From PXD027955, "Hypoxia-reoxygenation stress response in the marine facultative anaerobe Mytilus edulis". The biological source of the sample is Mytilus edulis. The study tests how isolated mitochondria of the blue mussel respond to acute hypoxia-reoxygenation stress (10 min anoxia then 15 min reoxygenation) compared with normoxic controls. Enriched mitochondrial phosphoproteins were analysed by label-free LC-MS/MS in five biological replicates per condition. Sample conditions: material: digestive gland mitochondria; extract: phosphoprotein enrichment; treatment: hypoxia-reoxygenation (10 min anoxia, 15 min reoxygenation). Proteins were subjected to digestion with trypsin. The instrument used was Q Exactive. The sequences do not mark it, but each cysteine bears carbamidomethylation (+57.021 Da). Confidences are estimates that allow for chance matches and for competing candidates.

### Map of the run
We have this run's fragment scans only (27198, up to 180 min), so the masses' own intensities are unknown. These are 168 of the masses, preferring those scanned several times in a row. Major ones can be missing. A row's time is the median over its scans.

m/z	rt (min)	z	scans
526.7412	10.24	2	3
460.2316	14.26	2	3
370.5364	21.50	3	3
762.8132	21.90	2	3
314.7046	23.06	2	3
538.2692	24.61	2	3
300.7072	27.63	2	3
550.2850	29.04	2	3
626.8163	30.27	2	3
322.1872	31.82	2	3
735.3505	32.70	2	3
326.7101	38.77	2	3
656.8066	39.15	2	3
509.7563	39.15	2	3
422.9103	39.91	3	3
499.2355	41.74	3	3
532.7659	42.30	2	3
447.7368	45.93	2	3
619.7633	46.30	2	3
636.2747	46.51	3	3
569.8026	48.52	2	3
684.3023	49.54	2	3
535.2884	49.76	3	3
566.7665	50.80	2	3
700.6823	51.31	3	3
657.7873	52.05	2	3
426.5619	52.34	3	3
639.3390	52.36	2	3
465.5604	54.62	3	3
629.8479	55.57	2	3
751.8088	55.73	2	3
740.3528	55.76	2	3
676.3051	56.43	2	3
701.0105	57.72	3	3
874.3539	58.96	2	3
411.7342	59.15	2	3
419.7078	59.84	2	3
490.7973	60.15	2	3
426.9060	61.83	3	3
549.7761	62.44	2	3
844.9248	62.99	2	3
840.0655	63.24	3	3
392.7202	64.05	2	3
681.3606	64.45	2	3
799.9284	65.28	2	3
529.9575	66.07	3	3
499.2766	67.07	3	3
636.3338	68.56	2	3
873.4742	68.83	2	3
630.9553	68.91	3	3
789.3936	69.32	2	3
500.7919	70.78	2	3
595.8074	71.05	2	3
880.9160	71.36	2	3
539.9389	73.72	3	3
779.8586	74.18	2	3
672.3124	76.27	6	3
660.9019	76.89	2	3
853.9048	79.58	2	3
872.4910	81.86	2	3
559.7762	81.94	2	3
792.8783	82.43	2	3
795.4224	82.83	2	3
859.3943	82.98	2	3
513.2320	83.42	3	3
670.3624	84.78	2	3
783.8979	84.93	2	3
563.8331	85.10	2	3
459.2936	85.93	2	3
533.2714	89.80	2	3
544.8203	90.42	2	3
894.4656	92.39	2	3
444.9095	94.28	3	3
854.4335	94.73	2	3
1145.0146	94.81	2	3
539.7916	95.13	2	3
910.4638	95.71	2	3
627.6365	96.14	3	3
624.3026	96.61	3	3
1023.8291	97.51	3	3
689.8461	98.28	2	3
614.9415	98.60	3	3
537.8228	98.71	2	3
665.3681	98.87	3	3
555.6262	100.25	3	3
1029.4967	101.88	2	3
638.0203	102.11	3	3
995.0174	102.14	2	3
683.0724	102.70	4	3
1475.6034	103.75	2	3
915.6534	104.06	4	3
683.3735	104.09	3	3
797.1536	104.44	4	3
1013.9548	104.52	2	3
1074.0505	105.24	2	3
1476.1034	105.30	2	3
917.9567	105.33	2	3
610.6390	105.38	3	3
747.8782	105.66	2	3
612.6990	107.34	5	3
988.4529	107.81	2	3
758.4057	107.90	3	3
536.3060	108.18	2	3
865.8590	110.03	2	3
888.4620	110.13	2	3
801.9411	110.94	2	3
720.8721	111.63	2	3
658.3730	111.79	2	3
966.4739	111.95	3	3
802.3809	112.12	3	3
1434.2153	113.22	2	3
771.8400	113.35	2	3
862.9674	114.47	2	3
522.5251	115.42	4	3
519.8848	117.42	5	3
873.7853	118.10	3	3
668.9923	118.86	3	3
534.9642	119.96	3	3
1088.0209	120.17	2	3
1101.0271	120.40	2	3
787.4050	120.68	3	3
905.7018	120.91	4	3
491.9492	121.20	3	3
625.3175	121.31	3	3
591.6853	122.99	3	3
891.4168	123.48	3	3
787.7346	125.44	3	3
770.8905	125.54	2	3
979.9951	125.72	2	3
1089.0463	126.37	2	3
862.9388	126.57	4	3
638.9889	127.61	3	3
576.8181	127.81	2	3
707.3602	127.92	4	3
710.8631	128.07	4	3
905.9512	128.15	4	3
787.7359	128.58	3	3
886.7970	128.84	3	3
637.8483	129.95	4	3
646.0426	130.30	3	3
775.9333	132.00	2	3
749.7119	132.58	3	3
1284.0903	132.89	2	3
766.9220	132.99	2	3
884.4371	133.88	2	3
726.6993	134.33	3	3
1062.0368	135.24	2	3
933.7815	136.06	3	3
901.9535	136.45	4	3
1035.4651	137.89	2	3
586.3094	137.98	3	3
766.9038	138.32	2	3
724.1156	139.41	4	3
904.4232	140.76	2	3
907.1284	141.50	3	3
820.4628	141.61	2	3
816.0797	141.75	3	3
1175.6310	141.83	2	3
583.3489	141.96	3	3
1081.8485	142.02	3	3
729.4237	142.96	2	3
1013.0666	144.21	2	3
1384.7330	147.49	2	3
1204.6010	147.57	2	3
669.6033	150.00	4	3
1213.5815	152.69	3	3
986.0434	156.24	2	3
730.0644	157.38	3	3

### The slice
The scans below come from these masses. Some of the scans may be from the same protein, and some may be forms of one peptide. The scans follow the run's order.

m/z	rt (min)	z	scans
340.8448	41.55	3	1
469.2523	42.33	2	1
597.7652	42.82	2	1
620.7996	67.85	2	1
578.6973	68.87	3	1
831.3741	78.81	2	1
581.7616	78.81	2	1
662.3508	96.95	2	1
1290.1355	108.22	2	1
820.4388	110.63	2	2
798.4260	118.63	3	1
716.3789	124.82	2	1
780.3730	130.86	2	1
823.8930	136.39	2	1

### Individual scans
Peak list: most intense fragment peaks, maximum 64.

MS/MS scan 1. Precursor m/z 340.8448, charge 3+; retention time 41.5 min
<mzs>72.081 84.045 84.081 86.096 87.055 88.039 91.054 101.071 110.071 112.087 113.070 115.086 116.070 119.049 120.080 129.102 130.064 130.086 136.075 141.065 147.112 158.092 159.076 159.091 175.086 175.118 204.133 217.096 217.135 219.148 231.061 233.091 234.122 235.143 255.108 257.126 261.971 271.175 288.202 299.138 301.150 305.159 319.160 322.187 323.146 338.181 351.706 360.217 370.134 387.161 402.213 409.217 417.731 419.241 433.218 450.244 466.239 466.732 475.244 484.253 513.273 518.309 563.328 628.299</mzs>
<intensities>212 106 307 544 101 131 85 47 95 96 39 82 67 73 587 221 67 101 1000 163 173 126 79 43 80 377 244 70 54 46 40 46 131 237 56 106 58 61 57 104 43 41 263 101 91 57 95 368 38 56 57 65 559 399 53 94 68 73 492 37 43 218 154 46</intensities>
Candidates, best first: {"ADDRLQFR": 0.99}
Source protein: Uncharacterized protein (MEDL_55050, A0A8S3UAU5)
Interpreted peaks:
  84.045 imm(Q-NH3)
  86.096 imm(L/I)
  88.039 imm(D)
  101.071 imm(Q)
  112.087 imm(R-NH3)
  120.080 imm(F)
  158.092 y1-NH3
  159.076 a2
  175.118 y1
  305.159 y2-NH3
  322.187 y2
  351.706 y5-NH3²⁺
  360.217 y5²⁺
  387.161 int(DDR)
  409.217 y6-NH3²⁺
  417.731 y6²⁺
  433.218 y3-NH3
  450.244 y3
  466.239 y7-H2O²⁺
  466.732 y7-NH3²⁺
  475.244 y7²⁺
  513.273 int(DRLQ)
  563.328 y4

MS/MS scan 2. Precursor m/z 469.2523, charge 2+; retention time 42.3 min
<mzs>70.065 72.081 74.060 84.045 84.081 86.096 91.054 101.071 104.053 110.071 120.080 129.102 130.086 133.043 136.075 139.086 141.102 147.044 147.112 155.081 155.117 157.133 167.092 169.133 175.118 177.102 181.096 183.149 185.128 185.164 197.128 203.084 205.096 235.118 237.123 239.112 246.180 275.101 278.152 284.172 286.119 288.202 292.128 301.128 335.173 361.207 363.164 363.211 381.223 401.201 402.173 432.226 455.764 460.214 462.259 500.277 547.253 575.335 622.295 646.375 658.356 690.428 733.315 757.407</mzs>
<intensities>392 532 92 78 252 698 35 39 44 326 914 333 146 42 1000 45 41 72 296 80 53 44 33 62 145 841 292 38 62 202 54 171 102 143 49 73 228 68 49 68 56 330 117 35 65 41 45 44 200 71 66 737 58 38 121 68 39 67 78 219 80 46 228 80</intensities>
Candidates, best first: {"YQALTDVK": 0.99}
Source protein: Ndh1 (MEDL_9271, A0A8S3QIA2)
Interpreted peaks:
  72.081 imm(V)
  74.060 imm(T)
  84.045 imm(Q-NH3)
  84.081 imm(K-NH3)
  86.096 imm(L/I)
  101.071 imm(Q)
  129.102 y1-H2O
  130.086 y1-NH3
  136.075 imm(Y)
  147.112 y1
  246.180 y2
  275.101 b2-NH3
  292.128 b2
  335.173 a3
  361.207 y3
  363.164 b3
  401.201 int(ALTD)
  462.259 y4
  575.335 y5
  646.375 y6
  757.407 y7-NH3

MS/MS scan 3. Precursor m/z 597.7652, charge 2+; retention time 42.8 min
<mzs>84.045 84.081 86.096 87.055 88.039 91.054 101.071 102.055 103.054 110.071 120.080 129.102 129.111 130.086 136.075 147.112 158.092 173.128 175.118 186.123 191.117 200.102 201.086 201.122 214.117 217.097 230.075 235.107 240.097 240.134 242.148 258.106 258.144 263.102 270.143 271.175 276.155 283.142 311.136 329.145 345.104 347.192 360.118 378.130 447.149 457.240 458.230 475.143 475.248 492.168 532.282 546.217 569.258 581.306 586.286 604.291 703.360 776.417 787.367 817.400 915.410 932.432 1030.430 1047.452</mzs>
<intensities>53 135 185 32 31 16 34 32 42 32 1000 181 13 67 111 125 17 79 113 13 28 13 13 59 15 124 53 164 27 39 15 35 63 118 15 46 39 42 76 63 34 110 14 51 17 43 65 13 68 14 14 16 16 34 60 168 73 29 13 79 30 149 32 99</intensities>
Candidates, best first: {"FDN[+0.9840]NVEQAEK": 0.99}
Source protein: Elongation factor Ts, mitochondrial (MEDL_53439, A0A8S3U5U0)
Interpreted peaks:
  84.045 imm(E-H2O)
  84.081 imm(K-NH3)
  87.055 imm(N)
  88.039 imm(D)
  101.071 imm(Q)
  102.055 imm(E)
  120.080 imm(F)
  129.102 y1-H2O
  130.086 y1-NH3
  147.112 y1
  186.123 int(NV-CO)
  200.102 int(QA)
  201.086 int(AE)
  214.117 int(NV)
  230.075 int(N[+0.9840]N)
  235.107 a2
  240.097 int(EQ-H2O)
  258.106 int(EQ)
  258.144 y2-H2O
  263.102 b2
  276.155 y2
  329.145 int(N[+0.9840]NV)
  345.104 int(DN[+0.9840]N)
  347.192 y3
  360.118 b3-H2O
  378.130 b3
  457.240 y4-H2O
  458.230 y4-NH3
  475.143 b4-NH3
  475.248 y4
  492.168 b4
  586.286 y5-H2O
  604.291 y5
  703.360 y6
  817.400 y7
  915.410 y8-NH3
  932.432 y8
  1047.452 y9

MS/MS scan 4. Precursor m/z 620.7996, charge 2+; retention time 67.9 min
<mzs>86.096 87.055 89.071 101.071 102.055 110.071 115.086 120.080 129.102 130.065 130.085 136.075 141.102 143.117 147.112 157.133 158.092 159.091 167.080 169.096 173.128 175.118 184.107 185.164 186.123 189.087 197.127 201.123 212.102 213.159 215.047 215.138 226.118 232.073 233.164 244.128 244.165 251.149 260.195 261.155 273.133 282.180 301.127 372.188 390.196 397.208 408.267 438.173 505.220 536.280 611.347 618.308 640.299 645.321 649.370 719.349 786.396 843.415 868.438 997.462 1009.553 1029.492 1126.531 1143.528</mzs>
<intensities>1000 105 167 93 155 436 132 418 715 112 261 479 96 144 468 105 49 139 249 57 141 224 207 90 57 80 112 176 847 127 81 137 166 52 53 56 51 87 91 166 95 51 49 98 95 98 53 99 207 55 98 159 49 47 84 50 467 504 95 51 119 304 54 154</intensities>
Candidates, best first: {"PNWGPALDENK": 0.99}
Source protein: Elongation factor Ts, mitochondrial (MEDL_53439, A0A8S3U5U0)
Interpreted peaks:
  86.096 imm(L/I)
  87.055 imm(N)
  102.055 imm(E)
  129.102 y1-H2O
  130.085 y1-NH3
  141.102 int(PA-CO)
  147.112 y1
  159.091 imm(W)
  169.096 int(PA)
  184.107 a2
  212.102 b2
  226.118 int(GPA)
  244.128 y2-NH3
  261.155 y2
  273.133 int(NW-CO)
  282.180 int(PAL)
  301.127 int(NW)
  372.188 y3-H2O
  390.196 y3
  397.208 int(PALD)
  438.173 b4-NH3
  505.220 y4
  618.308 y5
  719.349 b7-NH3
  786.396 y7
  843.415 y8
  1029.492 y9
  1143.528 y10

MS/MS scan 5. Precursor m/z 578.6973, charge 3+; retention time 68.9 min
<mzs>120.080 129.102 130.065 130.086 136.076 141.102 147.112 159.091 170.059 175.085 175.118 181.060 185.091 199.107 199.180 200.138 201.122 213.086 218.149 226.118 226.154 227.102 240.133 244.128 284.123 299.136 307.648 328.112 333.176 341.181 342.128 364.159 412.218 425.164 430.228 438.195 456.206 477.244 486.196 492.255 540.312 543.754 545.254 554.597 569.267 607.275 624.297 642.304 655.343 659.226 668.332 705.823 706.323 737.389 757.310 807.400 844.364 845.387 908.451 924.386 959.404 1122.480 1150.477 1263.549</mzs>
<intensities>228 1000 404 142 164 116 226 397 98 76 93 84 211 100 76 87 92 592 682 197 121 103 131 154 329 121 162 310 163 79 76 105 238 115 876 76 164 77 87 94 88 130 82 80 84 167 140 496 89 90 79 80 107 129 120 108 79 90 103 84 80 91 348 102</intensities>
Candidates, best first: no confident match

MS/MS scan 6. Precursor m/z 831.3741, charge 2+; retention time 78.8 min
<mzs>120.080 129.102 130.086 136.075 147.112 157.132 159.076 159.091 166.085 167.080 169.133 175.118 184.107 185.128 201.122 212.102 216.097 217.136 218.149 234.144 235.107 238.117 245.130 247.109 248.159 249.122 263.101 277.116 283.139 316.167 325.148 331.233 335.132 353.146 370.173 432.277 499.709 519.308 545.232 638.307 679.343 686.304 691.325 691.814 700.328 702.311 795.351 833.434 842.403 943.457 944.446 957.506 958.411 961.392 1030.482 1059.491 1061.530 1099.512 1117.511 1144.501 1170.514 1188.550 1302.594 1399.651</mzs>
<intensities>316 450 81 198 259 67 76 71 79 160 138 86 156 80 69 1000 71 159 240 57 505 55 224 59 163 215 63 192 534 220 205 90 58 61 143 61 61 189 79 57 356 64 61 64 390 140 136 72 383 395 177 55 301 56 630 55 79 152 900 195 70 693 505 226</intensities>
Candidates, best first: {"DFPNASSTYCSTLAK": 0.99}
Source protein: NFU1 iron-sulfur cluster scaffold homolog, mitochondrial (MEDL_25145, A0A8S3RXF6)
Interpreted peaks:
  120.080 imm(F)
  129.102 y1-H2O
  130.086 y1-NH3
  136.075 imm(Y)
  147.112 y1
  157.132 int(LA-CO)
  159.076 int(AS)
  184.107 int(PN-CO)
  185.128 int(LA)
  201.122 y2-NH3
  212.102 int(PN)
  218.149 y2
  235.107 a2
  263.101 b2
  283.139 int(PNA)
  331.233 y3
  370.173 int(PNAS)
  432.277 y4
  519.308 y5
  545.232 b5
  679.343 y6
  691.325 y13-H2O²⁺
  691.814 y13-NH3²⁺
  700.328 y13²⁺
  842.403 y7
  943.457 y8
  1030.482 y9
  1099.512 y10-H2O
  1117.511 y10
  1188.550 y11
  1302.594 y12
  1399.651 y13

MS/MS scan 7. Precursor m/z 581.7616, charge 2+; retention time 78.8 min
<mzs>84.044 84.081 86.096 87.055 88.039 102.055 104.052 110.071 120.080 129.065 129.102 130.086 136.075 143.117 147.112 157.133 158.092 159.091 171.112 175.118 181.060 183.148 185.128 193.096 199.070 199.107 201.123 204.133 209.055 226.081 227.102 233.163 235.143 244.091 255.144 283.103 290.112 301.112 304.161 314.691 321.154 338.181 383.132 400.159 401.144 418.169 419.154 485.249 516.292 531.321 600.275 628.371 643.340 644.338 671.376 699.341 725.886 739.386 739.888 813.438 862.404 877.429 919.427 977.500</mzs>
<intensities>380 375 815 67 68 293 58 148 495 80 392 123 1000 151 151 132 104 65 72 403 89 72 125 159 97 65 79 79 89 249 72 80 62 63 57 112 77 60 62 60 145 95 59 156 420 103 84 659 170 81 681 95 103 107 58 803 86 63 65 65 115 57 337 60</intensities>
Candidates, best first: {"ENGYVDFYR": 0.99}
Source protein: Fibrinogen C-terminal domain-containing protein (MEDL_27823, A0A8S3S3W1)
Interpreted peaks:
  84.044 imm(E-H2O)
  87.055 imm(N)
  88.039 imm(D)
  102.055 a1
  120.080 imm(F)
  136.075 imm(Y)
  158.092 y1-NH3
  175.118 y1
  226.081 b2-H2O
  244.091 b2
  283.103 b3-H2O
  301.112 b3
  321.154 y2-NH3
  338.181 y2
  485.249 y3
  600.275 y4
  699.341 y5
  862.404 y6
  919.427 y7

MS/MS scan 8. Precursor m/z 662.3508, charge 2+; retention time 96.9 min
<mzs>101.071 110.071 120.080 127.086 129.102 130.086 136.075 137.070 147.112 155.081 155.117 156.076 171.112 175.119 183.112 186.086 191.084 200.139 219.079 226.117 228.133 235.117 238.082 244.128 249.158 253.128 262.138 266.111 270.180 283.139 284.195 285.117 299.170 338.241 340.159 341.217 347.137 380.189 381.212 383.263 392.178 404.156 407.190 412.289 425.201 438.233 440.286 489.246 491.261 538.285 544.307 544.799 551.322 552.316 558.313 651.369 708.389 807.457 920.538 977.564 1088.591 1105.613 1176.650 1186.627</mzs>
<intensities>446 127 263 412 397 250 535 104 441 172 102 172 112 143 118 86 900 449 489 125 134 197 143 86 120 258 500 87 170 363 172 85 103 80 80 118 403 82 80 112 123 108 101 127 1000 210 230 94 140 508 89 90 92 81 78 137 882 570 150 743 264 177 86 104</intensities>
Candidates, best first: {"M[+15.9949]AQGLVGLIYDK": 0.99}
Source protein: Elongation factor Ts, mitochondrial (MEDL_53439, A0A8S3U5U0)
Interpreted peaks:
  101.071 imm(Q)
  129.102 y1-H2O
  130.086 y1-NH3
  136.075 imm(Y)
  147.112 y1
  155.081 b2-CH4SO
  171.112 int(GL)
  186.086 int(QG)
  191.084 a2
  219.079 b2
  244.128 y2-H2O
  262.138 y2
  270.180 int(GLV)
  283.139 b3-CH4SO
  284.195 int(GLI)
  299.170 int(QGL)
  340.159 b4-CH4SO
  347.137 b3
  383.263 int(LVGL)
  392.178 int(IYD)
  404.156 b4
  407.190 y3-H2O
  425.201 y3
  538.285 y4
  544.307 y10-H2O²⁺
  544.799 y10-NH3²⁺
  651.369 y5
  708.389 y6
  807.457 y7
  920.538 y8
  977.564 y9
  1088.591 y10-NH3
  1105.613 y10
  1176.650 y11

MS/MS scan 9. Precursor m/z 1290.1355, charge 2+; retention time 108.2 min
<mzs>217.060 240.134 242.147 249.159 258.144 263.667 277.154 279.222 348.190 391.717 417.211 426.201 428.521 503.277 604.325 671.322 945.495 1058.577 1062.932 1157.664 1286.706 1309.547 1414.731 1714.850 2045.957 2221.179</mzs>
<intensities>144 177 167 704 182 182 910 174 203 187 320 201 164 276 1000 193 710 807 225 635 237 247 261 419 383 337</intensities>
Candidates, best first: {"YLASVDTDNAN[+0.9840]EQVLNQVTDLQK": 0.50, "YLASVDTDN[+0.9840]ANEQVLNQVTDLQK": 0.25, "YLASVDTDNANEQ[+0.9840]VLNQVTDLQK": 0.10, "YLASVDTDNANEQVLNQVTDLQK with an M+1 precursor": 0.05}
The 1 Da shift has two readings: isotope or deamidation.
Source protein: Uncharacterized protein (MEDL_55050, A0A8S3UAU5)
Interpreted peaks, taking the likeliest candidate:
  242.147 int(LQ)
  249.159 a2
  258.144 y2-NH3
  277.154 b2
  348.190 b3
  417.211 b4-H2O
  503.277 y4
  604.325 y5
  945.495 y8
  1058.577 y9
  1157.664 y10
  1414.731 y12
  1714.850 y15
  2045.957 y18

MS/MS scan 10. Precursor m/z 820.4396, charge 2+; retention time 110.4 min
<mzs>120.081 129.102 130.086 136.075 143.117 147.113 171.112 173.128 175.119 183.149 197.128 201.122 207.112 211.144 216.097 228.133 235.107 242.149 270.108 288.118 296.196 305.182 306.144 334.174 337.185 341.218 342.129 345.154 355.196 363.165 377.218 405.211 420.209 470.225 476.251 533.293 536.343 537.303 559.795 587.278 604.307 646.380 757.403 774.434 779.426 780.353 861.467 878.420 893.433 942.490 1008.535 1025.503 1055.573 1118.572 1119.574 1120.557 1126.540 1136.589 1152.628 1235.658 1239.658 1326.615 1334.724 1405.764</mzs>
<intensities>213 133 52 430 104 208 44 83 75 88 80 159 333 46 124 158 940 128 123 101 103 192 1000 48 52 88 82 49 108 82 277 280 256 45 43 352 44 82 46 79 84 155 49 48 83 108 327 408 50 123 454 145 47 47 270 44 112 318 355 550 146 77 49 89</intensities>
Candidates, best first: {"YAAVVQFSQIIN[+0.9840]GTK": 0.99}
Source protein: Elongation factor Ts, mitochondrial (MEDL_53439, A0A8S3U5U0)
Interpreted peaks:
  120.081 imm(F)
  129.102 y1-H2O
  130.086 y1-NH3
  136.075 imm(Y)
  143.117 int(AV-CO)
  147.113 y1
  171.112 int(AV)
  207.112 a2
  216.097 int(SQ)
  228.133 int(VQ)
  235.107 b2
  242.149 int(QI)
  305.182 y3
  306.144 b3
  341.218 int(AAVV)
  345.154 int(QFS-H2O)
  363.165 int(QFS)
  377.218 a4
  405.211 b4
  420.209 y4
  476.251 int(FSQI)
  533.293 y5
  559.795 y10-H2O²⁺
  646.380 y6
  757.403 y7-NH3
  774.434 y7
  861.467 y8
  1008.535 y9
  1118.572 y10-H2O
  1119.574 y10-NH3
  1136.589 y10
  1235.658 y11
  1334.724 y12
  1405.764 y13

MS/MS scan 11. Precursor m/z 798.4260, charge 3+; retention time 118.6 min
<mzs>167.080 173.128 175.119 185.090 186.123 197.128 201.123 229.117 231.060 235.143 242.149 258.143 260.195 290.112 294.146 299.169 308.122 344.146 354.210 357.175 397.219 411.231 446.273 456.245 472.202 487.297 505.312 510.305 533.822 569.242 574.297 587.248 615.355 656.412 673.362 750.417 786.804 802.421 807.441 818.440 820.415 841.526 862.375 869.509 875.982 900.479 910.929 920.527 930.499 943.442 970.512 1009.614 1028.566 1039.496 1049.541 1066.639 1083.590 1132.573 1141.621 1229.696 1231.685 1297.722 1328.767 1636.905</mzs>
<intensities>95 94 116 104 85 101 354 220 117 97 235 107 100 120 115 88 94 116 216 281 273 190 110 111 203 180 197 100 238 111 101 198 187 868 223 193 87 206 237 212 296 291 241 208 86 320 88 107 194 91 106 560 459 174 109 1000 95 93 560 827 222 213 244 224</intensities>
Candidates, best first: {"ATN[+0.9840]DLQLGSYVYGPAGKPLWIK with an M+1 precursor": 0.40, "ATNDLQLGSYVYGPAGKPLWIK with an M+2 precursor": 0.30, "ATNDLQ[+0.9840]LGSYVYGPAGKPLWIK with an M+1 precursor": 0.10, "ATNDLQLGSYVYGPAGKPLWLK with an M+2 precursor": 0.05}
Source protein: Elongation factor Ts, mitochondrial (MEDL_53439, A0A8S3U5U0)
Interpreted peaks, taking the likeliest candidate:
  258.143 int(LGS)
  260.195 y2
  290.112 int(GSY-H2O)
  299.169 int(QLG)
  308.122 int(GSY)
  344.146 int(N[+0.9840]DL)
  354.210 int(PAGK)
  357.175 int(DLQ)
  397.219 int(PLW)
  446.273 y3
  472.202 int(N[+0.9840]DLQ)
  505.312 y9²⁺
  510.305 int(PLWI)
  533.822 y10²⁺
  615.355 y11²⁺
  656.412 y5
  818.440 y15²⁺
  841.526 y7
  930.499 y17-NH3²⁺
  1009.614 y9
  1066.639 y10
  1229.696 y11
  1328.767 y12

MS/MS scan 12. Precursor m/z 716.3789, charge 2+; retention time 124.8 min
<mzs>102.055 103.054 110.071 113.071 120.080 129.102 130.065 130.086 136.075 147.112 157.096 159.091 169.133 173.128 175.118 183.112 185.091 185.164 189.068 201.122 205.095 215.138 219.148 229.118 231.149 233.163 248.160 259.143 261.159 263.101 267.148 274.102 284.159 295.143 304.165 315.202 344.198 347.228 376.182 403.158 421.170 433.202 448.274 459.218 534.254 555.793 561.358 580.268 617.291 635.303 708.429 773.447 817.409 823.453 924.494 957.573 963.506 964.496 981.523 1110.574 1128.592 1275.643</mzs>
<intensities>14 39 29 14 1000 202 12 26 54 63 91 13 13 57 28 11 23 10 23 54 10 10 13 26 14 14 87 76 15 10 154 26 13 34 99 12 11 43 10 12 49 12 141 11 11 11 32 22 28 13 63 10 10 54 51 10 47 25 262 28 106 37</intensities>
Candidates, best first: {"GVFFGTDFITVTK": 0.99}
Source protein: NFU1 iron-sulfur cluster scaffold homolog, mitochondrial (MEDL_25145, A0A8S3RXF6)
Interpreted peaks:
  120.080 imm(F)
  129.102 a2
  130.086 y1-NH3
  147.112 y1
  157.096 b2
  173.128 int(TV-CO)
  183.112 int(TV-H2O)
  201.122 int(TV)
  205.095 int(FG)
  215.138 int(IT)
  233.163 int(FI-CO)
  248.160 y2
  261.159 int(FI)
  263.101 int(DF)
  267.148 int(FF-CO)
  274.102 int(GTD)
  295.143 int(FF)
  304.165 b3
  347.228 y3
  376.182 int(DFI)
  421.170 int(FGTD)
  448.274 y4
  555.793 y10-H2O²⁺
  561.358 y5
  708.429 y6
  823.453 y7
  924.494 y8
  963.506 y9-H2O
  964.496 y9-NH3
  981.523 y9
  1110.574 y10-H2O
  1128.592 y10

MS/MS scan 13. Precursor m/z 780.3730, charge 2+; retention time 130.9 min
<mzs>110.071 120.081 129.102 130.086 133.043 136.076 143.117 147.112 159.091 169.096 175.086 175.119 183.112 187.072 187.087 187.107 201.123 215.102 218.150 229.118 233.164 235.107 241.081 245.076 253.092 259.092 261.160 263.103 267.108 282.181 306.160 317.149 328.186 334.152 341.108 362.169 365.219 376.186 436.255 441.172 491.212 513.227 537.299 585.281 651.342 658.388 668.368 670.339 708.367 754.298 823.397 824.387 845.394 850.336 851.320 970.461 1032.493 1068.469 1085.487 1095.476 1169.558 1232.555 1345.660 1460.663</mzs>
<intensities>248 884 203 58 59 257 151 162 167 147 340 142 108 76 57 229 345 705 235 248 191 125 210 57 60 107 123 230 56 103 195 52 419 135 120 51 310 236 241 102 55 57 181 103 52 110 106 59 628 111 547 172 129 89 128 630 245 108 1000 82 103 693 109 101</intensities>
Candidates, best first: {"VDLFDFDGNTAFAK": 0.99}
Source protein: Fibrinogen C-terminal domain-containing protein (MEDL_27823, A0A8S3S3W1)
Interpreted peaks:
  120.081 imm(F)
  129.102 y1-H2O
  130.086 y1-NH3
  147.112 y1
  187.107 a2
  201.123 y2-NH3
  215.102 b2
  218.150 y2
  229.118 int(DL)
  233.164 int(LF-CO)
  235.107 int(FD-CO)
  261.160 int(LF)
  263.103 int(FD)
  328.186 b3
  365.219 y3
  376.186 int(DLF)
  436.255 y4
  491.212 int(DLFD)
  537.299 y5
  651.342 y6
  708.367 y7
  823.397 y8
  970.461 y9
  1068.469 y10-NH3
  1085.487 y10
  1232.555 y11
  1460.663 y13

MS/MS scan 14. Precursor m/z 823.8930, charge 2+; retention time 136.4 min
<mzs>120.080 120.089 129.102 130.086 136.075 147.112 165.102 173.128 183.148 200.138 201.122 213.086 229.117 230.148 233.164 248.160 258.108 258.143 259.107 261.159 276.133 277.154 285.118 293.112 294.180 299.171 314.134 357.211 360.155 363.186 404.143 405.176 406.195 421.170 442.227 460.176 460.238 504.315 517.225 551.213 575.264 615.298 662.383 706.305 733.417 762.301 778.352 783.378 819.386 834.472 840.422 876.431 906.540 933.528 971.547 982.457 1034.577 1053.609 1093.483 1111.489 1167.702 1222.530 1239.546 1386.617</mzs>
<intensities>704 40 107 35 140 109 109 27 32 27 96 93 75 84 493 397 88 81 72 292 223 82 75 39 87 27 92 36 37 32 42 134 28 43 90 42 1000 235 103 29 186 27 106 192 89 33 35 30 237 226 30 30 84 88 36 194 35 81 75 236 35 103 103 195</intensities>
Candidates, best first: {"FLFQEYLMDPDTK": 0.99}
Source protein: Elongation factor Ts, mitochondrial (MEDL_53439, A0A8S3U5U0)
Interpreted peaks:
  120.080 imm(F)
  129.102 y1-H2O
  130.086 y1-NH3
  136.075 imm(Y)
  147.112 y1
  213.086 int(DP)
  230.148 y2-H2O
  233.164 a2
  248.160 y2
  258.108 int(QE)
  261.159 b2
  276.133 int(FQ)
  277.154 int(YL)
  293.112 int(EY)
  314.134 int(PDT)
  360.155 int(LMD)
  363.186 y3
  405.176 int(FQE)
  406.195 int(EYL)
  421.170 int(QEY)
  442.227 y4-H2O
  460.238 y4
  575.264 y5
  706.305 y6
  819.386 y7
  982.457 y8
  1093.483 y9-H2O
  1111.489 y9
  1222.530 y10-NH3
  1239.546 y10
  1386.617 y11

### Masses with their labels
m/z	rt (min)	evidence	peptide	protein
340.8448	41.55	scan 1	ADDRLQFR	Uncharacterized protein (A0A8S3UAU5)
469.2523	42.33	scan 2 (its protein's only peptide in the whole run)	YQALTDVK	Ndh1 (A0A8S3QIA2) (rests on one peptide)
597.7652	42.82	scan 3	FDN[+0.9840]NVEQAEK	Elongation factor Ts, mitochondrial (A0A8S3U5U0)
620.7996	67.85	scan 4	PNWGPALDENK	Elongation factor Ts, mitochondrial (A0A8S3U5U0)
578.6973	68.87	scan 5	unknown	-
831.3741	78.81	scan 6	DFPNASSTYCSTLAK	NFU1 iron-sulfur cluster scaffold homolog, mitochondrial (A0A8S3RXF6)
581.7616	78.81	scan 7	ENGYVDFYR	Fibrinogen C-terminal domain-containing protein (A0A8S3S3W1)
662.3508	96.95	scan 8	M[+15.9949]AQGLVGLIYDK	Elongation factor Ts, mitochondrial (A0A8S3U5U0)
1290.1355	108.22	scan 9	YLASVDTDNAN[+0.9840]EQVLNQVTDLQK (uncertain)	Uncharacterized protein (A0A8S3UAU5)
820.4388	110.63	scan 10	YAAVVQFSQIIN[+0.9840]GTK	Elongation factor Ts, mitochondrial (A0A8S3U5U0)
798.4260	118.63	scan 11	ATN[+0.9840]DLQLGSYVYGPAGKPLWIK with an M+1 precursor (I or L uncertain)	Elongation factor Ts, mitochondrial (A0A8S3U5U0)
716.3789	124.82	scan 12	GVFFGTDFITVTK	NFU1 iron-sulfur cluster scaffold homolog, mitochondrial (A0A8S3RXF6)
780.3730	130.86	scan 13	VDLFDFDGNTAFAK	Fibrinogen C-terminal domain-containing protein (A0A8S3S3W1)
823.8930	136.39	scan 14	FLFQEYLMDPDTK	Elongation factor Ts, mitochondrial (A0A8S3U5U0)

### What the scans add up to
- Scans 1 and 9: 2 peptides of Uncharacterized protein (MEDL_55050, A0A8S3UAU5). These scans cover residues 115-137 and 183-190 of its 395 residues.
- Scans 3, 4, 8, 10, 11 and 14: 6 peptides of Elongation factor Ts, mitochondrial (MEDL_53439, A0A8S3U5U0). These scans cover residues 575-585, 662-671, 693-704, 793-814, 821-835 and 922-934 of its 972 residues.
- Scans 6 and 12: 2 peptides of NFU1 iron-sulfur cluster scaffold homolog, mitochondrial (MEDL_25145, A0A8S3RXF6). These scans cover residues 91-105 and 115-127 of its 271 residues.
- Scans 7 and 13: 2 peptides of Fibrinogen C-terminal domain-containing protein (MEDL_27823, A0A8S3S3W1). These scans cover residues 147-155 and 191-204 of its 310 residues.